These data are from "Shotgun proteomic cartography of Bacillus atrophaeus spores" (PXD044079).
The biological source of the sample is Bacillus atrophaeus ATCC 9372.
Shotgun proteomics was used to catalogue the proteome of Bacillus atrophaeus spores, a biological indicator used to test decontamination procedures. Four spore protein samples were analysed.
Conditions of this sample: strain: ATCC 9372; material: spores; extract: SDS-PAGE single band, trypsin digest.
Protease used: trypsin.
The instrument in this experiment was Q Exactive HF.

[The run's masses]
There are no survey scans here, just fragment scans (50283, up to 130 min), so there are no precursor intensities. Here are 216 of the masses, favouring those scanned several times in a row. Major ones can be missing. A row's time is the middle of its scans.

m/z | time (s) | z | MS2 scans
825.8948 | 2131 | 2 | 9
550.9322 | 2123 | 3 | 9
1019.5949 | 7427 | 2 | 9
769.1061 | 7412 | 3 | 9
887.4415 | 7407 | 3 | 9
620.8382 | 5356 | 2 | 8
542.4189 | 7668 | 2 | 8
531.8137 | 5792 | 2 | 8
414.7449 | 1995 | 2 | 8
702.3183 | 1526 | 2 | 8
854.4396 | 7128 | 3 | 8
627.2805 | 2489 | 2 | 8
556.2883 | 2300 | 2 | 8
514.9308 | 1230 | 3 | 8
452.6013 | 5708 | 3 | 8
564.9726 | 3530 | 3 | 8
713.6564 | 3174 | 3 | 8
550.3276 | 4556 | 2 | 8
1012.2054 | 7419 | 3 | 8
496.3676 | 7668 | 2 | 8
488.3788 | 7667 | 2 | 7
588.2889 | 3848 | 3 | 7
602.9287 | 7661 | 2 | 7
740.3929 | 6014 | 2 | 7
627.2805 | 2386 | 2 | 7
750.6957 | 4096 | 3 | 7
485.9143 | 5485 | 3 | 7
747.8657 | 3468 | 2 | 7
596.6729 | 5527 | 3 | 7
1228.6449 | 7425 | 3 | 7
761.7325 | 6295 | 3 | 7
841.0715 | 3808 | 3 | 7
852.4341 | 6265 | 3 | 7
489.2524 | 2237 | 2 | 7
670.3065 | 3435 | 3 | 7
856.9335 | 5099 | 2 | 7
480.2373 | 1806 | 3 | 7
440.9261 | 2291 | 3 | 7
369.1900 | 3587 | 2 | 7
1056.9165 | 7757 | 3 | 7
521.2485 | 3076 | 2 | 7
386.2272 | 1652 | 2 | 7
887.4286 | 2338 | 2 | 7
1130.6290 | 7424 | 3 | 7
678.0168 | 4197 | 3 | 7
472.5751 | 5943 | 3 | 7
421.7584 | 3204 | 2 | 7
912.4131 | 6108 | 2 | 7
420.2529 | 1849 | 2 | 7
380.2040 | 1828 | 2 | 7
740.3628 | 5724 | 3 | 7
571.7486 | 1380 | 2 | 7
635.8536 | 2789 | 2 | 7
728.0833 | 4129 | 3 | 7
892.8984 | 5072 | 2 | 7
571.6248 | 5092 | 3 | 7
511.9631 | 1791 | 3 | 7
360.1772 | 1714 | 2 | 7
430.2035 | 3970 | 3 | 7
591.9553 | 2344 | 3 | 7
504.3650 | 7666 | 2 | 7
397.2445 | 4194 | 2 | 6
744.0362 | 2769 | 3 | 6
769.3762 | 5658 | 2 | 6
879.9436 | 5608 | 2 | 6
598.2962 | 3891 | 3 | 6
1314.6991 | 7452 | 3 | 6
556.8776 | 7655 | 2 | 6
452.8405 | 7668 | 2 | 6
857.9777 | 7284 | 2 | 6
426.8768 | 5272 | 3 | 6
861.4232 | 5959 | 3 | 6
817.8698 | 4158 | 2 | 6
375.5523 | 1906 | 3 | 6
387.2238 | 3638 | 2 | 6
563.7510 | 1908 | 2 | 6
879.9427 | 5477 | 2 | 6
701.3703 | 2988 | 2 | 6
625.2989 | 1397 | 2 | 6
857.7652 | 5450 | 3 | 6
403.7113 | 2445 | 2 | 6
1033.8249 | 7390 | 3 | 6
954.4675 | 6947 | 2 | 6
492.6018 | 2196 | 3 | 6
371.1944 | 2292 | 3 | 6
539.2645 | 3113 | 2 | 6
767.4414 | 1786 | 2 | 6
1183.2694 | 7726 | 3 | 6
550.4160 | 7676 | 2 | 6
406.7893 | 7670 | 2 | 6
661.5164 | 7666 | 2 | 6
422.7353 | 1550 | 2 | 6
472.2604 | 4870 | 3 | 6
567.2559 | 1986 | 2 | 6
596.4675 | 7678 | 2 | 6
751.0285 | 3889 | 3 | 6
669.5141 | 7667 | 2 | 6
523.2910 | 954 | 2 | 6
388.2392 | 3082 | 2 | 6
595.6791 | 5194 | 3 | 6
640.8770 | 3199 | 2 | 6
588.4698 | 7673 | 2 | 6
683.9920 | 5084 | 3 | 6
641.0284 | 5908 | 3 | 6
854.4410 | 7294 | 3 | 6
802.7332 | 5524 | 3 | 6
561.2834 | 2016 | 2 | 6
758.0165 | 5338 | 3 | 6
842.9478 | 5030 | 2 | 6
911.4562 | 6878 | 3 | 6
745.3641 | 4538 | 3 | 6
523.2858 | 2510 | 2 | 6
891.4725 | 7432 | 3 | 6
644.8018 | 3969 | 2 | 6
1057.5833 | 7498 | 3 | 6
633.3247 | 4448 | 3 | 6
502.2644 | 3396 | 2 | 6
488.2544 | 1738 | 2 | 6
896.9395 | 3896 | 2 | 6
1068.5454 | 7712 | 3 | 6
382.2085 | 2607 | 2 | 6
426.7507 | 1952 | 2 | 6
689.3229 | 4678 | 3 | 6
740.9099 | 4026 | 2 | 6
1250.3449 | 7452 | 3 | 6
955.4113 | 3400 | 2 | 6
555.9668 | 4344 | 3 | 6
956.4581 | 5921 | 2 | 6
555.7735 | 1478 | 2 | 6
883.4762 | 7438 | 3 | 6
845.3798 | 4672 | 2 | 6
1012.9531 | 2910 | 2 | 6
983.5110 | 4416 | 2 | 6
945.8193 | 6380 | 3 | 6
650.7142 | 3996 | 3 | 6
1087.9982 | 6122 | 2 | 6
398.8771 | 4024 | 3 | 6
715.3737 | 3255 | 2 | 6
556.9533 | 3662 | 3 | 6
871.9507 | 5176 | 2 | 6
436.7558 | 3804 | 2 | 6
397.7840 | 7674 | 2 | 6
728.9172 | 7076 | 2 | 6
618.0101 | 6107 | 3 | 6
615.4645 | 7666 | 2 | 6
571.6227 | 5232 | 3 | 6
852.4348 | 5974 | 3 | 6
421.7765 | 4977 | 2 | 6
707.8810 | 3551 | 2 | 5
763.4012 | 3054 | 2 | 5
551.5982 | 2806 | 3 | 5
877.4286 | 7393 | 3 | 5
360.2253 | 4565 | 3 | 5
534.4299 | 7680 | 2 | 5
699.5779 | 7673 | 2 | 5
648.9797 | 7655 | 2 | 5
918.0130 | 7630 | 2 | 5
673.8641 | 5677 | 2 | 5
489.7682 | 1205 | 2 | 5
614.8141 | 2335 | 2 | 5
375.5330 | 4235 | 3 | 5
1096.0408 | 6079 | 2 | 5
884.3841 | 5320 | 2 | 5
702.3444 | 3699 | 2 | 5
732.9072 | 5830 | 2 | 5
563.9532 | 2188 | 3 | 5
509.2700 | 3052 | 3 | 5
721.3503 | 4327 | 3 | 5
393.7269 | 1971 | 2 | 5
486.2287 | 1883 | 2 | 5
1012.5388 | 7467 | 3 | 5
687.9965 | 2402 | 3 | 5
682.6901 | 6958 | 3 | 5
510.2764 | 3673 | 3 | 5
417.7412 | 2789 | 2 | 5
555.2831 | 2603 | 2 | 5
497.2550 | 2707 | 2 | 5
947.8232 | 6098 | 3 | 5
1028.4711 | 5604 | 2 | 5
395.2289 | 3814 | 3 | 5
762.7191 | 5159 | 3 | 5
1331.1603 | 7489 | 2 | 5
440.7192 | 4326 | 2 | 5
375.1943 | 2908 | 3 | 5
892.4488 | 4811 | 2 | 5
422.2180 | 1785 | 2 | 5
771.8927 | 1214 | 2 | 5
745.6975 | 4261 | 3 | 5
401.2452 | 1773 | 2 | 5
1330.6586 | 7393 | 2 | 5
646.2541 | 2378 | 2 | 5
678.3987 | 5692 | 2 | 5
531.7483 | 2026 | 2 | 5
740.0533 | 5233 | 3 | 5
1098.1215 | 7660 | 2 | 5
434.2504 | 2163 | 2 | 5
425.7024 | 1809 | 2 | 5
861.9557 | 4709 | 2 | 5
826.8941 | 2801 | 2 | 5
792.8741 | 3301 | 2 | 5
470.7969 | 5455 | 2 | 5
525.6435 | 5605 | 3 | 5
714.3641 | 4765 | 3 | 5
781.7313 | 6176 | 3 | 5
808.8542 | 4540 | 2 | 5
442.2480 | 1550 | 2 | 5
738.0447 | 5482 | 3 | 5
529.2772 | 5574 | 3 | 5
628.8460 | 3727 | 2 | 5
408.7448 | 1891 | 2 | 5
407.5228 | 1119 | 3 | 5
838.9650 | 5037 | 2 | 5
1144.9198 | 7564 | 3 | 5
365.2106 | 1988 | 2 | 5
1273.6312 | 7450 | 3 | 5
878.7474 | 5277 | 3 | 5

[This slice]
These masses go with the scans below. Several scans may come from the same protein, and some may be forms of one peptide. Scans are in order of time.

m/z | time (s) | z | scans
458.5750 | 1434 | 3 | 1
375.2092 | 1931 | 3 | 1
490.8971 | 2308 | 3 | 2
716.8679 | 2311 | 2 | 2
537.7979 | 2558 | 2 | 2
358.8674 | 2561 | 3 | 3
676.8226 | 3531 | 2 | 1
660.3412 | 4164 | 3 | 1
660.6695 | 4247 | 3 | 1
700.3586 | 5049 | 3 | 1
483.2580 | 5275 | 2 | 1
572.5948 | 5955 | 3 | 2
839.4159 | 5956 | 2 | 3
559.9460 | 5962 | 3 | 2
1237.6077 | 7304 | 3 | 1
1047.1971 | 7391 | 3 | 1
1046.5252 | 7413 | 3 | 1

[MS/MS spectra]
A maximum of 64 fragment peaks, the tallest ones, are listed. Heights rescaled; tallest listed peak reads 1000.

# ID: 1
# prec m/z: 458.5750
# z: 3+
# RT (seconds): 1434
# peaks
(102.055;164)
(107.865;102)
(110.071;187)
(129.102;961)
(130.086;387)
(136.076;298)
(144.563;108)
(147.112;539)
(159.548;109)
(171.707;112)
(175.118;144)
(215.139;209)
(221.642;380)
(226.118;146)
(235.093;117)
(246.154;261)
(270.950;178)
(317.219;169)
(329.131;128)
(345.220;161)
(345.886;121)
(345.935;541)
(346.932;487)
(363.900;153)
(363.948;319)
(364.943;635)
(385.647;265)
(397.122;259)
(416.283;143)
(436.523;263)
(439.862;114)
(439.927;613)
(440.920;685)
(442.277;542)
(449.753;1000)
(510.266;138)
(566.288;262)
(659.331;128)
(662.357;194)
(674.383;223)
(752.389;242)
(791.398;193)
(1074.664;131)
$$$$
Explained peaks:
* 147.112 = y1 +K
* 317.219 = y3 +AV
* 416.283 = y4 +V
* 662.357 = y6 +MD
* 791.398 = y7 +E
* 566.288 = y10^2 +PDK
* 129.102 = y1-18
* 130.086 = y1-17
* 226.118 = b2-17
* 102.055 = Imm-E
Match: KNPDKEMDVAVK (prob. 0.99)

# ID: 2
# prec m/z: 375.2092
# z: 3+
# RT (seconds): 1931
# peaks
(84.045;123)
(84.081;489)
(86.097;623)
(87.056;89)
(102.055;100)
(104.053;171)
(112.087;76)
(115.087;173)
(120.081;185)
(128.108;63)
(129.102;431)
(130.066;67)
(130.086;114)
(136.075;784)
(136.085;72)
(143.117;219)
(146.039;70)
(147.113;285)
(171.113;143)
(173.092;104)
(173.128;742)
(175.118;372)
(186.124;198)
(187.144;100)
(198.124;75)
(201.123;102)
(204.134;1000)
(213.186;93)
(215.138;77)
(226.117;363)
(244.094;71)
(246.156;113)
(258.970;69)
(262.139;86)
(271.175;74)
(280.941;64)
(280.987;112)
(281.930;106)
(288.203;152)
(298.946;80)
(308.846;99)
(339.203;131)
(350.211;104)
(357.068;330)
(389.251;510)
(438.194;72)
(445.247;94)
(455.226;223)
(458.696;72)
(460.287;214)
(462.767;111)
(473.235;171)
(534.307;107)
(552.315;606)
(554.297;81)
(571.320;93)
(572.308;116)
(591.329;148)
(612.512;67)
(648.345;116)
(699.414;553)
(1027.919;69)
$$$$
Explained peaks:
* 175.118 = y1 +R
* 288.203 = y2 +I
* 389.251 = y3 +T
* 552.315 = y4 +Y
* 473.235 = b4
* 572.308 = b5 +V
* 271.175 = y2-17
* 186.124 = y3-18^2
* 534.307 = y4-18
* 226.117 = b2-17
* 455.226 = b4-18
* 554.297 = b5-18
* 84.045 = Imm-E-18
* 84.081 = Imm-K-17
* 86.097 = Imm-L/I
* 87.056 = Imm-N
* 102.055 = Imm-E
* 112.087 = Imm-R-17
* 136.075 = Imm-Y
Match: KNETVYTIR (prob. 0.99)

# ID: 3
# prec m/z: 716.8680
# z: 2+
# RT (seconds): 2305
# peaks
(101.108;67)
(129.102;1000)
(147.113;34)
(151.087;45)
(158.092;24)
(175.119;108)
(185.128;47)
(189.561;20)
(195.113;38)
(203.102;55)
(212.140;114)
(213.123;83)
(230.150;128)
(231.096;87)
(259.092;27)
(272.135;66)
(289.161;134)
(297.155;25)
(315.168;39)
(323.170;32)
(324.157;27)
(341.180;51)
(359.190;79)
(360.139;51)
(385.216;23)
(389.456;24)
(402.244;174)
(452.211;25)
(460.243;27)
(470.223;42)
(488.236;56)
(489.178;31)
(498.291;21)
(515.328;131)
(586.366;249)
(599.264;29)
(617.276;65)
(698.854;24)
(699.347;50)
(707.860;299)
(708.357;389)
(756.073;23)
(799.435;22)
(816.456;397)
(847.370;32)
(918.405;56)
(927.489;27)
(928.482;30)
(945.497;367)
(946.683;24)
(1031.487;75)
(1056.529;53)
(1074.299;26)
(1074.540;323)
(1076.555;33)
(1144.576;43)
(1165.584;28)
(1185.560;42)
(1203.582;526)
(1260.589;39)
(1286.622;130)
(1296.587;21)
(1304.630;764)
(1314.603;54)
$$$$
Explained peaks:
* 175.119 = y1 +R
* 289.161 = y2 +N
* 402.244 = y3 +I
* 515.328 = y4 +I
* 586.366 = y5 +A
* 816.456 = y7 +TE
* 945.497 = y8 +E
* 1074.540 = y9 +E
* 1203.582 = y10 +E
* 1304.630 = y11 +T
* 230.150 = b2 +KT
* 359.190 = b3 +E
* 488.236 = b4 +E
* 617.276 = b5 +E
* 847.370 = b7 +TE
* 918.405 = b8 +A
* 1031.487 = b9 +I
* 1144.576 = b10 +I
* 158.092 = y1-17
* 272.135 = y2-17
* 385.216 = y3-17
* 799.435 = y7-17
* 927.489 = y8-18
* 1056.529 = y9-18
* 1286.622 = y11-18
* 212.140 = b2-18
* 213.123 = b2-17
* 341.180 = b3-18
* 470.223 = b4-18
* 599.264 = b5-18
* 101.108 = a1
* 707.860 = prec-18^2
* 708.357 = prec-17^2
* 185.128 = int AI
* 203.102 = int TE-28
* 231.096 = int TE
* 259.092 = int EE
* 360.139 = int TEE
Match: KTEEETEAIINR (prob. 0.99)

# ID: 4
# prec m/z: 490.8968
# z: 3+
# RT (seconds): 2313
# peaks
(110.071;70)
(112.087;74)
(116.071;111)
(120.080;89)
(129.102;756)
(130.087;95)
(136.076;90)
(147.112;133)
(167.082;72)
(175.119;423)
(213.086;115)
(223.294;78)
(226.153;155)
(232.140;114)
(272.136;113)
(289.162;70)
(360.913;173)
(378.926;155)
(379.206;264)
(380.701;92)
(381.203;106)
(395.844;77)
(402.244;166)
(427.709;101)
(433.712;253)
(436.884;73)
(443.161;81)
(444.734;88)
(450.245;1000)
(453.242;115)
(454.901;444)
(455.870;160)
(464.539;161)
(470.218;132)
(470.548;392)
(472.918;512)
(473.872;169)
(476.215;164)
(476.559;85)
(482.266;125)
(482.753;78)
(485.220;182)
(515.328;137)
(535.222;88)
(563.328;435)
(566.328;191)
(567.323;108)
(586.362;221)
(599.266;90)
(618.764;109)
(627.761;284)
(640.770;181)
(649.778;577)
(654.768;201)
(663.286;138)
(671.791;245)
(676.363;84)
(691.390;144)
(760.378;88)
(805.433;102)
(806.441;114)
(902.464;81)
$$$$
Relative to scan 3, this peptide measures about 37.95 Da heavier. Shared peaks include scan 3's y1, y2, y3, y4 and y5.
Explained peaks:
* 175.119 = y1 +R
* 289.162 = y2 +N
* 402.244 = y3 +I
* 515.328 = y4 +I
* 586.362 = y5 +A
* 427.709 = y7^2 +TE[Cation:Ca]
* 671.791 = y11^2
* 443.161 = b7^2
* 535.222 = b9^2 +AI
* 272.136 = y2-17
* 663.286 = y11-17^2
* 470.218 = b4-18
* 599.266 = b5-18
* 485.220 = prec-17^3
* 112.087 = Imm-R-17
Match: KTEEETEAIINR and a calcium ion in place of two protons (+37.947 Da), position not fixed by the fragments (prob. 0.90)

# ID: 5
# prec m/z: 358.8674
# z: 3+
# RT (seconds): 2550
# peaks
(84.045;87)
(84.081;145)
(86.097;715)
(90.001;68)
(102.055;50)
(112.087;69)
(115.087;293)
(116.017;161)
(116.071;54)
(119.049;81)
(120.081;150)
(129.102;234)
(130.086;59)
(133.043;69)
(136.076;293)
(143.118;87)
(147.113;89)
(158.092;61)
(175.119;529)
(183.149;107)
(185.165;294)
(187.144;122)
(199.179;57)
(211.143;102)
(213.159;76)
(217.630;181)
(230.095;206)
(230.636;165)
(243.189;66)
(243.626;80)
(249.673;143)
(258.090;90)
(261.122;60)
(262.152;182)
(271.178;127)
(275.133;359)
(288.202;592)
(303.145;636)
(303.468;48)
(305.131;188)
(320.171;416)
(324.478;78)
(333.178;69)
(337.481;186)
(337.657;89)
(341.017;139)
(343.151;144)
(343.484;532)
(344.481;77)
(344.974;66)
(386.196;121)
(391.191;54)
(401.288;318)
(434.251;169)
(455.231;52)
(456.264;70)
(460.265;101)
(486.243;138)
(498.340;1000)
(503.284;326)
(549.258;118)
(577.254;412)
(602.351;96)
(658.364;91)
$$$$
Explained peaks:
* 175.119 = y1 +R
* 288.202 = y2 +L
* 401.288 = y3 +L
* 498.340 = y4 +P
* 249.673 = y4^2
* 658.364 = y5 +C[Carbamidomethyl]
* 456.264 = y7^2 +RP
* 320.171 = b2 +YR
* 577.254 = b4 +PC[Carbamidomethyl]
* 337.657 = b5^2 +P
* 158.092 = y1-17
* 271.178 = y2-17
* 303.145 = b2-17
* 549.258 = a4
* 183.149 = int PL-28
* 211.143 = int PL
* 230.095 = int PC[Carbamidomethyl]-28
* 258.090 = int PC[Carbamidomethyl]
* 86.097 = Imm-L/I
* 112.087 = Imm-R-17
* 133.043 = Imm-C(cam)
* 136.076 = Imm-Y
Match: YRPC[Carbamidomethyl]PLLR (prob. 0.99)

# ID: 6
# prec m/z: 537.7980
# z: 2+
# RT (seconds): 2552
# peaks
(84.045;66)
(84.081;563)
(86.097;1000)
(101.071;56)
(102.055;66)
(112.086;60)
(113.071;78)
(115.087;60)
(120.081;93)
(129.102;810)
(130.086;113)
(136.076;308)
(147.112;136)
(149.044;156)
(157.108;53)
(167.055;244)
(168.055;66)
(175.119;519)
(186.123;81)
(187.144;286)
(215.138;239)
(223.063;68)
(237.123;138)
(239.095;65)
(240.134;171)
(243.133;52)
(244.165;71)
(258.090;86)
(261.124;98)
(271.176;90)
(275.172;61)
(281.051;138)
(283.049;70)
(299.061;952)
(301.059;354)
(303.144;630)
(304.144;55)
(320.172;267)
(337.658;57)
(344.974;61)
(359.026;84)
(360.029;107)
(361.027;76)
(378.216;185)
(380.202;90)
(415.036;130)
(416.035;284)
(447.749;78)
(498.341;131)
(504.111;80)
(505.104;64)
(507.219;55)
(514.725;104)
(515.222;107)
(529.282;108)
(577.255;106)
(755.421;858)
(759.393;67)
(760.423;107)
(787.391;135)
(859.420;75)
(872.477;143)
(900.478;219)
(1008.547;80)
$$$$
Same neutral mass as scan 5, in a different charge state and at about the same time. The peaks in common include scan 5's b2, b4, b5^2, y1 and y4.
Explained peaks:
* 175.119 = y1 +R
* 498.341 = y4 +PLL
* 755.421 = y6 +PC[Carbamidomethyl]
* 378.216 = y6^2
* 320.172 = b2 +YR
* 577.255 = b4 +PC[Carbamidomethyl]
* 337.658 = b5^2 +P
* 787.391 = b6 +L
* 900.478 = b7 +L
* 157.108 = y1-18
* 271.176 = y2-17
* 447.749 = y7-17^2
* 303.144 = b2-17
* 759.393 = a6
* 872.477 = a7
* 529.282 = prec-17^2
* 86.097 = Imm-L/I
* 112.086 = Imm-R-17
* 136.076 = Imm-Y
Match: YRPC[Carbamidomethyl]PLLR (prob. 0.99)

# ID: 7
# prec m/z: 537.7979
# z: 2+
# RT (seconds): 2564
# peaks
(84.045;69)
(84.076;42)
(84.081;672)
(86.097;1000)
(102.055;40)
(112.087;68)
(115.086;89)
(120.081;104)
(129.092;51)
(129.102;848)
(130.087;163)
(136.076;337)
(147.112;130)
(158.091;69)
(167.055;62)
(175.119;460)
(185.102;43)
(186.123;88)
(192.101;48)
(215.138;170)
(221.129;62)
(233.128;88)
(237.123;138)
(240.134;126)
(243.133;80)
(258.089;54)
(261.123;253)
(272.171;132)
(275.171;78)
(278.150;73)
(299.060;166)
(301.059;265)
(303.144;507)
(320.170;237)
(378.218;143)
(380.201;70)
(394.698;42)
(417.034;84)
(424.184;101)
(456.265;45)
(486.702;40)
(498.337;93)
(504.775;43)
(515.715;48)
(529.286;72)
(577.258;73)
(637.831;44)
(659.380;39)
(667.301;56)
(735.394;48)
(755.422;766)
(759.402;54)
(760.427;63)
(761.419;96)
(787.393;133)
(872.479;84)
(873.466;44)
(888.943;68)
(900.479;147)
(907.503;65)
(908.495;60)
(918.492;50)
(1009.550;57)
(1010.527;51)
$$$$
Same precursor as scan 6 and at about the same time. Shared peaks include that scan's b2, b4, b6, b7, y1, y4, y6 and y6^2.
Explained peaks:
* 175.119 = y1 +R
* 498.337 = y4 +PLL
* 755.422 = y6 +PC[Carbamidomethyl]
* 378.218 = y6^2
* 456.265 = y7^2 +R
* 320.170 = b2 +YR
* 577.258 = b4 +PC[Carbamidomethyl]
* 787.393 = b6 +PL
* 900.479 = b7 +L
* 158.091 = y1-17
* 303.144 = b2-17
* 872.479 = a7
* 529.286 = prec-17^2
* 258.089 = int PC[Carbamidomethyl]
* 86.097 = Imm-L/I
* 112.087 = Imm-R-17
* 136.076 = Imm-Y
Match: YRPC[Carbamidomethyl]PLLR (prob. 0.99)

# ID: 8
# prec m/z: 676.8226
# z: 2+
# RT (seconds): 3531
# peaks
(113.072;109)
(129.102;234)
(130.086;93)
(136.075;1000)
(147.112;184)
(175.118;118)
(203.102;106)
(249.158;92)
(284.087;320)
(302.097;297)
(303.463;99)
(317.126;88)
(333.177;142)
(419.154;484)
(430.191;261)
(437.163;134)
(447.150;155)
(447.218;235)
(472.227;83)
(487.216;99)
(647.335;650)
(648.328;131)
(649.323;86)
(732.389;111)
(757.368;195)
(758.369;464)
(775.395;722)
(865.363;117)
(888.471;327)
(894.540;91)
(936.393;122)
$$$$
Explained peaks:
* 147.112 = y1 +K
* 333.177 = y3 +GE
* 447.218 = y4 +N
* 647.335 = y6 +SI
* 775.395 = y7 +Q
* 888.471 = y8 +I
* 302.097 = b3 +EGD
* 129.102 = y1-18
* 130.086 = y1-17
* 430.191 = y4-17
* 758.369 = y7-17
* 284.087 = b3-18
* 447.150 = b4-18
* 136.075 = Imm-Y
Match: EGDYIQSINGEK (prob. 0.99)

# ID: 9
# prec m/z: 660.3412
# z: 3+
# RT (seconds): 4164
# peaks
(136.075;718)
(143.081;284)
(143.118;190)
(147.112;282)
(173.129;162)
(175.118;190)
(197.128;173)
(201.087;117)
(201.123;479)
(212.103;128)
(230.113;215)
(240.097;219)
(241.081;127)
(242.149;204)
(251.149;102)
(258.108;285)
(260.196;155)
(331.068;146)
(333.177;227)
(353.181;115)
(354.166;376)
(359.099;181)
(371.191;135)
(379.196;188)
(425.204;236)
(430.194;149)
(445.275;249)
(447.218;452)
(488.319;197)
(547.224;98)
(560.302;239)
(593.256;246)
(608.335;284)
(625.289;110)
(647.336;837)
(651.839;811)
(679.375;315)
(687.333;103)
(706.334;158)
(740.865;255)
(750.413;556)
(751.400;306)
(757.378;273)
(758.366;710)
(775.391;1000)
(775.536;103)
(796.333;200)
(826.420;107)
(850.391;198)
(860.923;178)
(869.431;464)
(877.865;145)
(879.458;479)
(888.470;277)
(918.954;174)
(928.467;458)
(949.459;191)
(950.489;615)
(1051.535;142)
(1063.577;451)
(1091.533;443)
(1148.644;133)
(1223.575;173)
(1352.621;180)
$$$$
Compared with scan 8, this peptide measures about 626.37 Da heavier. Recurring here: that scan's y1, y3, y4, y6, y7 and y8. Moved by the same mass: that scan's b3 to 928.467 (b10 here).
Explained peaks:
* 147.112 = y1 +K
* 333.177 = y3 +GE
* 447.218 = y4 +N
* 560.302 = y5 +I
* 647.336 = y6 +S
* 775.391 = y7 +Q
* 888.470 = y8 +I
* 1051.535 = y9 +Y
* 1223.575 = y11 +GD
* 1352.621 = y12 +E
* 740.865 = y13^2 +K
* 869.431 = y16^2 +SGL
* 918.954 = y17^2 +V
* 143.081 = b2 +AA
* 242.149 = b3 +V
* 928.467 = b10
* 1091.533 = b11 +Y
* 430.194 = y4-17
* 757.378 = y7-18
* 758.366 = y7-17
* 379.196 = y7-18^2
* 860.923 = y16-17^2
* 173.129 = int SI-28
* 201.123 = int SI
* 136.075 = Imm-Y
Match: AAVSGLKEGDYIQSINGEK (prob. 0.99)
Probable second peptide in the scan: QELAEAAYGQLK (2+), giving b2 258.108, y2 260.196, b3 371.191, y4 445.275, y5 608.335, y6 679.375, y7 750.413, y8 879.458, y9 950.489, y10 1063.577

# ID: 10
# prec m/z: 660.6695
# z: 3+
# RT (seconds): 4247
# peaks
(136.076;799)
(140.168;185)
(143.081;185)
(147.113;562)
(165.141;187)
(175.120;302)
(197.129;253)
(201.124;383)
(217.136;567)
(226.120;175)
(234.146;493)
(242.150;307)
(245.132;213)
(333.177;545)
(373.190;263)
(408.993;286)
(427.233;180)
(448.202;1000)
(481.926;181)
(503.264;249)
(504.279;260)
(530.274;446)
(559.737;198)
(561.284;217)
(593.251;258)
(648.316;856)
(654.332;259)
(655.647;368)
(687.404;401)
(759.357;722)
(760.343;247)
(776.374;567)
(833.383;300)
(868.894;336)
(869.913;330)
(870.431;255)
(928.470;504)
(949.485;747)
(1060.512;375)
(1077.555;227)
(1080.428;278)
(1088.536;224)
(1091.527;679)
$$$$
Against scan 9, the neutral mass is about 0.98 Da heavier. The peaks in common include that scan's b2, b3, b10, b11, y1 and y3. Moved by the same mass, divided by the ion's charge: scan 9's y4 to 448.202, y5 to 561.284, y6 to 648.316, y7 to 776.374, y16^2 to 869.913.
Explained peaks:
* 147.113 = y1 +K
* 333.177 = y3 +GE
* 448.202 = y4 +N[Deamidated]
* 561.284 = y5 +I
* 648.316 = y6 +S
* 776.374 = y7 +Q
* 869.913 = y16^2
* 143.081 = b2 +AA
* 242.150 = b3 +V
* 928.470 = b10
* 1091.527 = b11 +Y
* 759.357 = y7-17
* 201.124 = int SI
* 136.076 = Imm-Y
Match: AAVSGLKEGDYIQSIN[Deamidated]GEK (prob. 0.99)

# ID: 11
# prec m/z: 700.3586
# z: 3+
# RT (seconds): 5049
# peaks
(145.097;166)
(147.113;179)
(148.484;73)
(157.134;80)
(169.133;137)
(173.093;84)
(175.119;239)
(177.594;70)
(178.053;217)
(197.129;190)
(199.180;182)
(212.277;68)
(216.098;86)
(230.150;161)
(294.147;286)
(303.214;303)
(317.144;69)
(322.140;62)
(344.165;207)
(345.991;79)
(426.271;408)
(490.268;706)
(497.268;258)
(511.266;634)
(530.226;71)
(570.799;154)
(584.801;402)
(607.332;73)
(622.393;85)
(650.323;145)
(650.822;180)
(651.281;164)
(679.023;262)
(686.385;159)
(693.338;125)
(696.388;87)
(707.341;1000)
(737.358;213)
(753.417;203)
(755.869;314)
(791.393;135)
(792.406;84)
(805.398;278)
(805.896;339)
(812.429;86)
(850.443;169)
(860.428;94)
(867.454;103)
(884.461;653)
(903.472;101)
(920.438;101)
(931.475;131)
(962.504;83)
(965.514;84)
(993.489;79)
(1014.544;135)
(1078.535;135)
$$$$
Explained peaks:
* 147.113 = y1 +K
* 294.147 = y2 +M[Oxidation]
* 490.268 = y4 +PV
* 686.385 = y6 +PV
* 931.475 = y8 +MN
* 1078.535 = y9 +F
* 753.417 = b7
* 884.461 = b8 +M
* 511.266 = b9^2 +H
* 584.801 = b10^2 +F
* 650.323 = b11^2 +M
* 707.341 = b12^2 +N
* 755.869 = b13^2 +P
* 805.398 = b14^2 +V
* 903.472 = b16^2 +PV
* 230.150 = y2-64
* 426.271 = y4-64
* 622.393 = y6-64
* 1014.544 = y9-64
* 679.023 = prec-64^3
* 169.133 = int PV-28
* 197.129 = int PV
* 344.165 = int PVM[Oxidation]
* 650.822 = b11^2 iso1
* 805.896 = b14^2 iso1
Match: RPESIIGMHFMNPVPVM[Oxidation]K (prob. 0.99)

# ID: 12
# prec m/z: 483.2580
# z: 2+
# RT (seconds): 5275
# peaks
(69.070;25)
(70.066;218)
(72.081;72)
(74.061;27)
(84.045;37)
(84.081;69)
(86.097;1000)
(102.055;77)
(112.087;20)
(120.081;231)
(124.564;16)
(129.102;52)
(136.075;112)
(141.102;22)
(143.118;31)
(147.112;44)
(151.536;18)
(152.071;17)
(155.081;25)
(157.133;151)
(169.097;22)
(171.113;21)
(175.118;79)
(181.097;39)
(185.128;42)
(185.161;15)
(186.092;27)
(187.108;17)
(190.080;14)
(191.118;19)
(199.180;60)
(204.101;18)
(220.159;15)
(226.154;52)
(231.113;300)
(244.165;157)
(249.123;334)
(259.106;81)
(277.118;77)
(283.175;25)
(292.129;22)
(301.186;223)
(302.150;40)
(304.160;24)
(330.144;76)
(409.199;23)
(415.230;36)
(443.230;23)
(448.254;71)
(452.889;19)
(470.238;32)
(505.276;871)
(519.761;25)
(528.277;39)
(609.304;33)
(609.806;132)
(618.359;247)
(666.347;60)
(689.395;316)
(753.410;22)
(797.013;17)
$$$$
Explained peaks:
* 147.112 = y1 +K
* 244.165 = y2 +P
* 301.186 = y3 +G
* 448.254 = y4 +F
* 505.276 = y5 +G
* 618.359 = y6 +I
* 689.395 = y7 +A
* 277.118 = b2 +EF
* 129.102 = y1-18
* 226.154 = y2-18
* 283.175 = y3-18
* 259.106 = b2-18
* 330.144 = b3-18
* 443.230 = b4-18
* 102.055 = a1
* 249.123 = a2
* 143.118 = int IG-28
* 155.081 = int GP
* 157.133 = int AI-28
* 171.113 = int IG
* 185.128 = int AI
* 302.150 = int FGP
* 70.066 = Imm-P
* 84.045 = Imm-E-18
* 84.081 = Imm-K-17
* 86.097 = Imm-L/I
* 120.081 = Imm-F
Match: EFAIGFGPK (prob. 0.99)

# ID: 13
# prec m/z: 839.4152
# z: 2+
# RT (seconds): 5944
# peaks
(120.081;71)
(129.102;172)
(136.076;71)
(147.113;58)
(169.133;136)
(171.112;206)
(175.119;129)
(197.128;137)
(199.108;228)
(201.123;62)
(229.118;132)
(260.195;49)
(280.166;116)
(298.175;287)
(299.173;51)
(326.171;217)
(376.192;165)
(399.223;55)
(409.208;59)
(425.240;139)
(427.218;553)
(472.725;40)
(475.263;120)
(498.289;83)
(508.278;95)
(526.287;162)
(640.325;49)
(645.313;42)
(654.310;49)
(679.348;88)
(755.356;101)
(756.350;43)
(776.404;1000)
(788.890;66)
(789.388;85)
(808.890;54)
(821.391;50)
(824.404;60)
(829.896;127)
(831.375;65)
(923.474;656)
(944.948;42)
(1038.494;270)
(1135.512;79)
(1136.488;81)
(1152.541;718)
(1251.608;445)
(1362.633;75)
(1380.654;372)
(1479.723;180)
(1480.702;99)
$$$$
Explained peaks:
* 175.119 = y1 +R
* 376.192 = y3 +SN
* 475.263 = y4 +V
* 679.348 = y6 +GF
* 776.404 = y7 +P
* 923.474 = y8 +F
* 1038.494 = y9 +D
* 1152.541 = y10 +N
* 1251.608 = y11 +V
* 1380.654 = y12 +E
* 1479.723 = y13 +V
* 788.890 = y14^2 +P
* 199.108 = b2 +TP
* 298.175 = b3 +V
* 427.218 = b4 +E
* 526.287 = b5 +V
* 640.325 = b6 +N
* 755.356 = b7 +D
* 1135.512 = y10-17
* 1362.633 = y12-18
* 280.166 = b3-18
* 409.208 = b4-18
* 508.278 = b5-18
* 171.112 = a2
* 399.223 = a4
* 498.289 = a5
* 169.133 = int PV-28
* 197.128 = int PV
* 201.123 = int VE-28
* 229.118 = int VE
* 326.171 = int PVE
* 425.240 = int PVEV
* 654.310 = int PVEVND
* 120.081 = Imm-F
* 789.388 = y14^2 iso1
Match: TPVEVNDFPGFVSNR (prob. 0.99)

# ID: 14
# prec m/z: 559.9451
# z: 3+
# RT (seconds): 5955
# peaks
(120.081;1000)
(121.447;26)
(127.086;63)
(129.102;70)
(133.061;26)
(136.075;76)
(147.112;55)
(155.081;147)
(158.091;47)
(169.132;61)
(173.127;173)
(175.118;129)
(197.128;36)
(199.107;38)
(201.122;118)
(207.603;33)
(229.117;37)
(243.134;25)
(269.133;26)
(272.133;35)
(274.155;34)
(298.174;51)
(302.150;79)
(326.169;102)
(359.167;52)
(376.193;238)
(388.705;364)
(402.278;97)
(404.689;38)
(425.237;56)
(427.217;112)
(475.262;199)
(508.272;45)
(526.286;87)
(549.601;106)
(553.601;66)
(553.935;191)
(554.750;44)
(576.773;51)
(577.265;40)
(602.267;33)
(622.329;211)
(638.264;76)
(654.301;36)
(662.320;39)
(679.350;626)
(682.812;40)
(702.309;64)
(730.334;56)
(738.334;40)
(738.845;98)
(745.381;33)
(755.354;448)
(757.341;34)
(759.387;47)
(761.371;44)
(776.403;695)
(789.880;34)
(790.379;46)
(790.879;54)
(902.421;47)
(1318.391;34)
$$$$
The same neutral mass as scan 13, in a different charge state and at about the same time. Recurring here: that scan's b4, b5, b7, y1, y3, y4, y6 and y7.
Explained peaks:
* 175.118 = y1 +R
* 376.193 = y3 +SN
* 475.262 = y4 +V
* 622.329 = y5 +F
* 679.350 = y6 +G
* 776.403 = y7 +P
* 388.705 = y7^2
* 576.773 = y10^2 +NDF
* 199.107 = b2 +TP
* 298.174 = b3 +V
* 427.217 = b4 +E
* 526.286 = b5 +V
* 755.354 = b7 +ND
* 902.421 = b8 +F
* 158.091 = y1-17
* 272.133 = y2-17
* 359.167 = y3-17
* 662.320 = y6-17
* 508.272 = b5-18
* 738.334 = b7-17
* 553.935 = prec-18^3
* 127.086 = int PG-28
* 155.081 = int PG
* 169.132 = int PV-28
* 197.128 = int PV
* 201.122 = int VE-28
* 229.117 = int VE
* 302.150 = int FPG
* 326.169 = int PVE
* 425.237 = int PVEV
* 120.081 = Imm-F
Match: TPVEVNDFPGFVSNR (prob. 0.99)

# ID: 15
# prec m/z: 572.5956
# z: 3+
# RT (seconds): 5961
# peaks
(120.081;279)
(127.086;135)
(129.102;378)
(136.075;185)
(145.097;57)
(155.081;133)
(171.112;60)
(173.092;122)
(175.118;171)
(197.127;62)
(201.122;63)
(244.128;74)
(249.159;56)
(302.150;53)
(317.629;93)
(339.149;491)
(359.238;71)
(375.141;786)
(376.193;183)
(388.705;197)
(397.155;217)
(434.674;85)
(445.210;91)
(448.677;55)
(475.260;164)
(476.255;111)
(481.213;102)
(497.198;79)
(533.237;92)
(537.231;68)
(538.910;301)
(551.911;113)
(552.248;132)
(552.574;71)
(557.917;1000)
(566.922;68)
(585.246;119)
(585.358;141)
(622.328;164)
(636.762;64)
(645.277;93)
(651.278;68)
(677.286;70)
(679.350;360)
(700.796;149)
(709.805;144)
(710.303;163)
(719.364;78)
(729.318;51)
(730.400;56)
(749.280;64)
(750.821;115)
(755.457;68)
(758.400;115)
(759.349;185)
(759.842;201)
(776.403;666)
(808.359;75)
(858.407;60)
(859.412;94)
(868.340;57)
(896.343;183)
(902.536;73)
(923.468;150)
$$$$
Against scan 13, the neutral mass is about 37.95 Da heavier. Recurring here: that scan's y1, y3, y4, y6, y7 and y8.
Explained peaks:
* 175.118 = y1 +R
* 376.193 = y3 +SN
* 475.260 = y4 +V
* 622.328 = y5 +F
* 679.350 = y6 +G
* 776.403 = y7 +P
* 388.705 = y7^2
* 923.468 = y8 +F
* 645.277 = y11^2 +VND[Cation:Ca]
* 709.805 = y12^2 +E
* 538.910 = y14^3 +PV
* 758.400 = y7-18
* 636.762 = y11-17^2
* 700.796 = y12-18^2
* 750.821 = y13-17^2
* 171.112 = a2
* 566.922 = prec-17^3
* 302.150 = int FPG
* 120.081 = Imm-F
* 710.303 = y12^2 iso1
Match: TPVEVNDFPGFVSNR + a calcium ion in place of two protons (+37.947 Da) (site open) (prob. 0.90)

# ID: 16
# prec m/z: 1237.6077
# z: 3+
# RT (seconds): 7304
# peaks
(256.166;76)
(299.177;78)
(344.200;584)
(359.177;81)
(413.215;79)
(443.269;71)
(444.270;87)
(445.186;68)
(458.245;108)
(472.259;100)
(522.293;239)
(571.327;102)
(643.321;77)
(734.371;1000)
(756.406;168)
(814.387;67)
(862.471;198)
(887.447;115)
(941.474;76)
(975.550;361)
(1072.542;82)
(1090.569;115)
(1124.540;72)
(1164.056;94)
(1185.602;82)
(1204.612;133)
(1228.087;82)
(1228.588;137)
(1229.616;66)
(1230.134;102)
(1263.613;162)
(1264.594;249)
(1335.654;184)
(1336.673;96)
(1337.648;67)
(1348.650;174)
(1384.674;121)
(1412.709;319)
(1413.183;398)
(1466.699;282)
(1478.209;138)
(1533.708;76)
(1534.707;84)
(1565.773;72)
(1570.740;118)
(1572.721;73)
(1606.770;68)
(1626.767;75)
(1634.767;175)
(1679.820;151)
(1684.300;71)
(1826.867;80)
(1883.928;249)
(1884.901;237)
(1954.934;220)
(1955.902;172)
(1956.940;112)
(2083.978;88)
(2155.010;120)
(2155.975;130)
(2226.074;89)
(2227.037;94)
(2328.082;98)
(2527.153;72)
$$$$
Explained peaks:
* 522.293 = y4
* 734.371 = y6 +PD
* 862.471 = y7 +K
* 975.550 = y8 +L
* 1090.569 = y9 +D
* 1204.612 = y10 +N
* 1335.654 = y11 +M
* 1466.699 = y12 +M
* 1565.773 = y13 +V
* 1679.820 = y14 +N
* 1826.867 = y15 +F
* 1883.928 = y16 +G
* 1954.934 = y17 +A
* 2083.978 = y18 +E
* 2155.010 = y19 +A
* 2226.074 = y20 +A
* 1164.056 = y21^2 +T
* 1228.087 = y22^2 +Q
* 1263.613 = y23^2 +A
* 1348.650 = y25^2 +GI
* 1412.709 = y27^2 +GA
* 1478.209 = y28^2 +M
* 1570.740 = y30^2 +GQ
* 1634.767 = y32^2 +GA
* 1684.300 = y33^2 +V
* 344.200 = b3 +IMV
* 443.269 = b4 +V
* 571.327 = b6 +GA
* 756.406 = b8 +GQ
* 887.447 = b9 +M
* 1072.542 = b12 +GAG
* 1185.602 = b13 +I
* 1884.901 = b21
* 359.177 = y6-17^2
* 1533.708 = y29-17^2
* 256.166 = int VVG
* 1228.588 = y22^2 iso1
Match: IMVVGAGQMGAGIAQTAAEAGFNVMMNDLKPDFVEK (prob. 0.99)

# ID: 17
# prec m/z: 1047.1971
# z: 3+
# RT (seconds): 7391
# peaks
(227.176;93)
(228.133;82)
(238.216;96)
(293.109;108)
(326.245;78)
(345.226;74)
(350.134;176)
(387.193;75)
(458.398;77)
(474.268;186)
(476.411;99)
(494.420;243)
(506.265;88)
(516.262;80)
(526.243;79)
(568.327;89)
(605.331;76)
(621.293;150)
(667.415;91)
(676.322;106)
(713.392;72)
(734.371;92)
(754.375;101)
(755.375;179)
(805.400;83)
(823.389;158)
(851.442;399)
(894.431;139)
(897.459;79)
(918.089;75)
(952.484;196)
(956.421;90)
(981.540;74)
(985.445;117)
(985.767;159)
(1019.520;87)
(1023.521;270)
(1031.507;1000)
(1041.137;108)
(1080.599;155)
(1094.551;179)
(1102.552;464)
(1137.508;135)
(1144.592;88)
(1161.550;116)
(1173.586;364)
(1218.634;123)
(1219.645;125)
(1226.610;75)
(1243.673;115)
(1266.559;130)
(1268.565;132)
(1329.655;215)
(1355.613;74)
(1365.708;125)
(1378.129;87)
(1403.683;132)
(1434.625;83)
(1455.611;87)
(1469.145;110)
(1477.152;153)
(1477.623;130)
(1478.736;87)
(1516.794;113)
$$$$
Explained peaks:
* 506.265 = y4
* 621.293 = y5 +D
* 734.371 = y6 +I
* 805.400 = y7 +A
* 1031.507 = y9 +PE
* 516.262 = y9^2
* 1102.552 = y10 +A
* 1173.586 = y11 +A
* 1329.655 = y13 +GV
* 326.245 = b3 +VLL
* 667.415 = b6 +PMI
* 981.540 = b9 +NEA
* 1080.599 = b10 +V
* 1243.673 = b11 +Y
* 1403.683 = b12 +C[Carbamidomethyl]
* 1516.794 = b13 +I
* 228.133 = int GVA
* 350.134 = int YEG
Match: VLLPMINEAVYC[Carbamidomethyl]IYEGVAAPEAIDEVMK isolated at M+2 (prob. 0.99)

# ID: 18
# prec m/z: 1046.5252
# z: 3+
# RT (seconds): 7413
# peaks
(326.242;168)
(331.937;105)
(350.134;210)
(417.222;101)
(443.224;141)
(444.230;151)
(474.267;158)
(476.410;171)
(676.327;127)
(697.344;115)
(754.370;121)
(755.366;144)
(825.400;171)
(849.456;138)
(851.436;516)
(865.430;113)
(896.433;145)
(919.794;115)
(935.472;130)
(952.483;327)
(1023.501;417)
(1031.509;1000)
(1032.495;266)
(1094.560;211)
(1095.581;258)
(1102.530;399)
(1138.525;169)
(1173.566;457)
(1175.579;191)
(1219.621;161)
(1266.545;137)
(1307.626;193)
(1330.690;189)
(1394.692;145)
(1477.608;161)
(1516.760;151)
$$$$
Explained peaks:
* 1031.509 = y9
* 1102.530 = y10 +A
* 1173.566 = y11 +A
* 326.242 = b3 +VLL
* 1516.760 = b13
Match: VLLPMINEAVYC[Carbamidomethyl]IYEGVAAPEAIDEVMK (prob. 0.60)

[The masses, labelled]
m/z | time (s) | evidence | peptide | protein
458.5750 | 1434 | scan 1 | KNPDKEMDVAVK | Zinc metalloprotease (A0ABN3Z993)
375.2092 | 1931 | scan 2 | KNETVYTIR | Zinc metalloprotease (A0ABN3Z993)
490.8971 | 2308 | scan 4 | KTEEETEAIINR + a calcium ion in place of two protons (+37.947 Da) (site open) | 3-hydroxybutyryl-CoA dehydrogenase (A0ABM5LYR4)
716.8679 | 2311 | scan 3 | KTEEETEAIINR | 3-hydroxybutyryl-CoA dehydrogenase (A0ABM5LYR4)
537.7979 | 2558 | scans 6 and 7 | YRPC[Carbamidomethyl]PLLR | 3-hydroxybutyryl-CoA dehydrogenase (A0ABM5LYR4)
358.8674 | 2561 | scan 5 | YRPC[Carbamidomethyl]PLLR | 3-hydroxybutyryl-CoA dehydrogenase (A0ABM5LYR4)
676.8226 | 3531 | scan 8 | EGDYIQSINGEK | Zinc metalloprotease (A0ABN3Z993)
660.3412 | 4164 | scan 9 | AAVSGLKEGDYIQSINGEK | Zinc metalloprotease (A0ABN3Z993)
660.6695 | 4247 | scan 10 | AAVSGLKEGDYIQSIN[Deamidated]GEK | Zinc metalloprotease (A0ABN3Z993)
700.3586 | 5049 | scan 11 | RPESIIGMHFMNPVPVM[Oxidation]K | 3-hydroxybutyryl-CoA dehydrogenase (A0ABM5LYR4)
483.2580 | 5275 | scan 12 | EFAIGFGPK | Zinc metalloprotease (A0ABN3Z993)
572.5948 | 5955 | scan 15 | TPVEVNDFPGFVSNR with a calcium ion in place of two protons (+37.947 Da) (unlocalised) | 3-hydroxybutyryl-CoA dehydrogenase (A0ABM5LYR4)
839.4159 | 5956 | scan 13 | TPVEVNDFPGFVSNR | 3-hydroxybutyryl-CoA dehydrogenase (A0ABM5LYR4)
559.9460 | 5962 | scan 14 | TPVEVNDFPGFVSNR | 3-hydroxybutyryl-CoA dehydrogenase (A0ABM5LYR4)
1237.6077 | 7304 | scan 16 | IMVVGAGQMGAGIAQTAAEAGFNVMMNDLKPDFVEK | 3-hydroxybutyryl-CoA dehydrogenase (A0ABM5LYR4)
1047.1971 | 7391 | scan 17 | VLLPMINEAVYC[Carbamidomethyl]IYEGVAAPEAIDEVMK isolated at M+2 | 3-hydroxybutyryl-CoA dehydrogenase (A0ABM5LYR4)
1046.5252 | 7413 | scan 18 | VLLPMINEAVYC[Carbamidomethyl]IYEGVAAPEAIDEVMK (uncertain) | 3-hydroxybutyryl-CoA dehydrogenase (A0ABM5LYR4), if the peptide is right

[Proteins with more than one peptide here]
- Scans 1, 2, 8, 9, 10 and 12: 5 peptides of Zinc metalloprotease (BATR1942_06080, A0ABN3Z993). These scans cover residues 35-43, 49-57, 213-231 and 244-255 of its 420 residues.
- Scans 3, 4, 5, 6, 7, 11, 13, 14, 15, 16 and 17: 6 peptides of 3-hydroxybutyryl-CoA dehydrogenase (BATR1942_10385, A0ABM5LYR4). These scans cover residues 6-41, 59-70, 132-149, 177-219 and 256-263 of its 283 residues. Scan 18 may belong here too.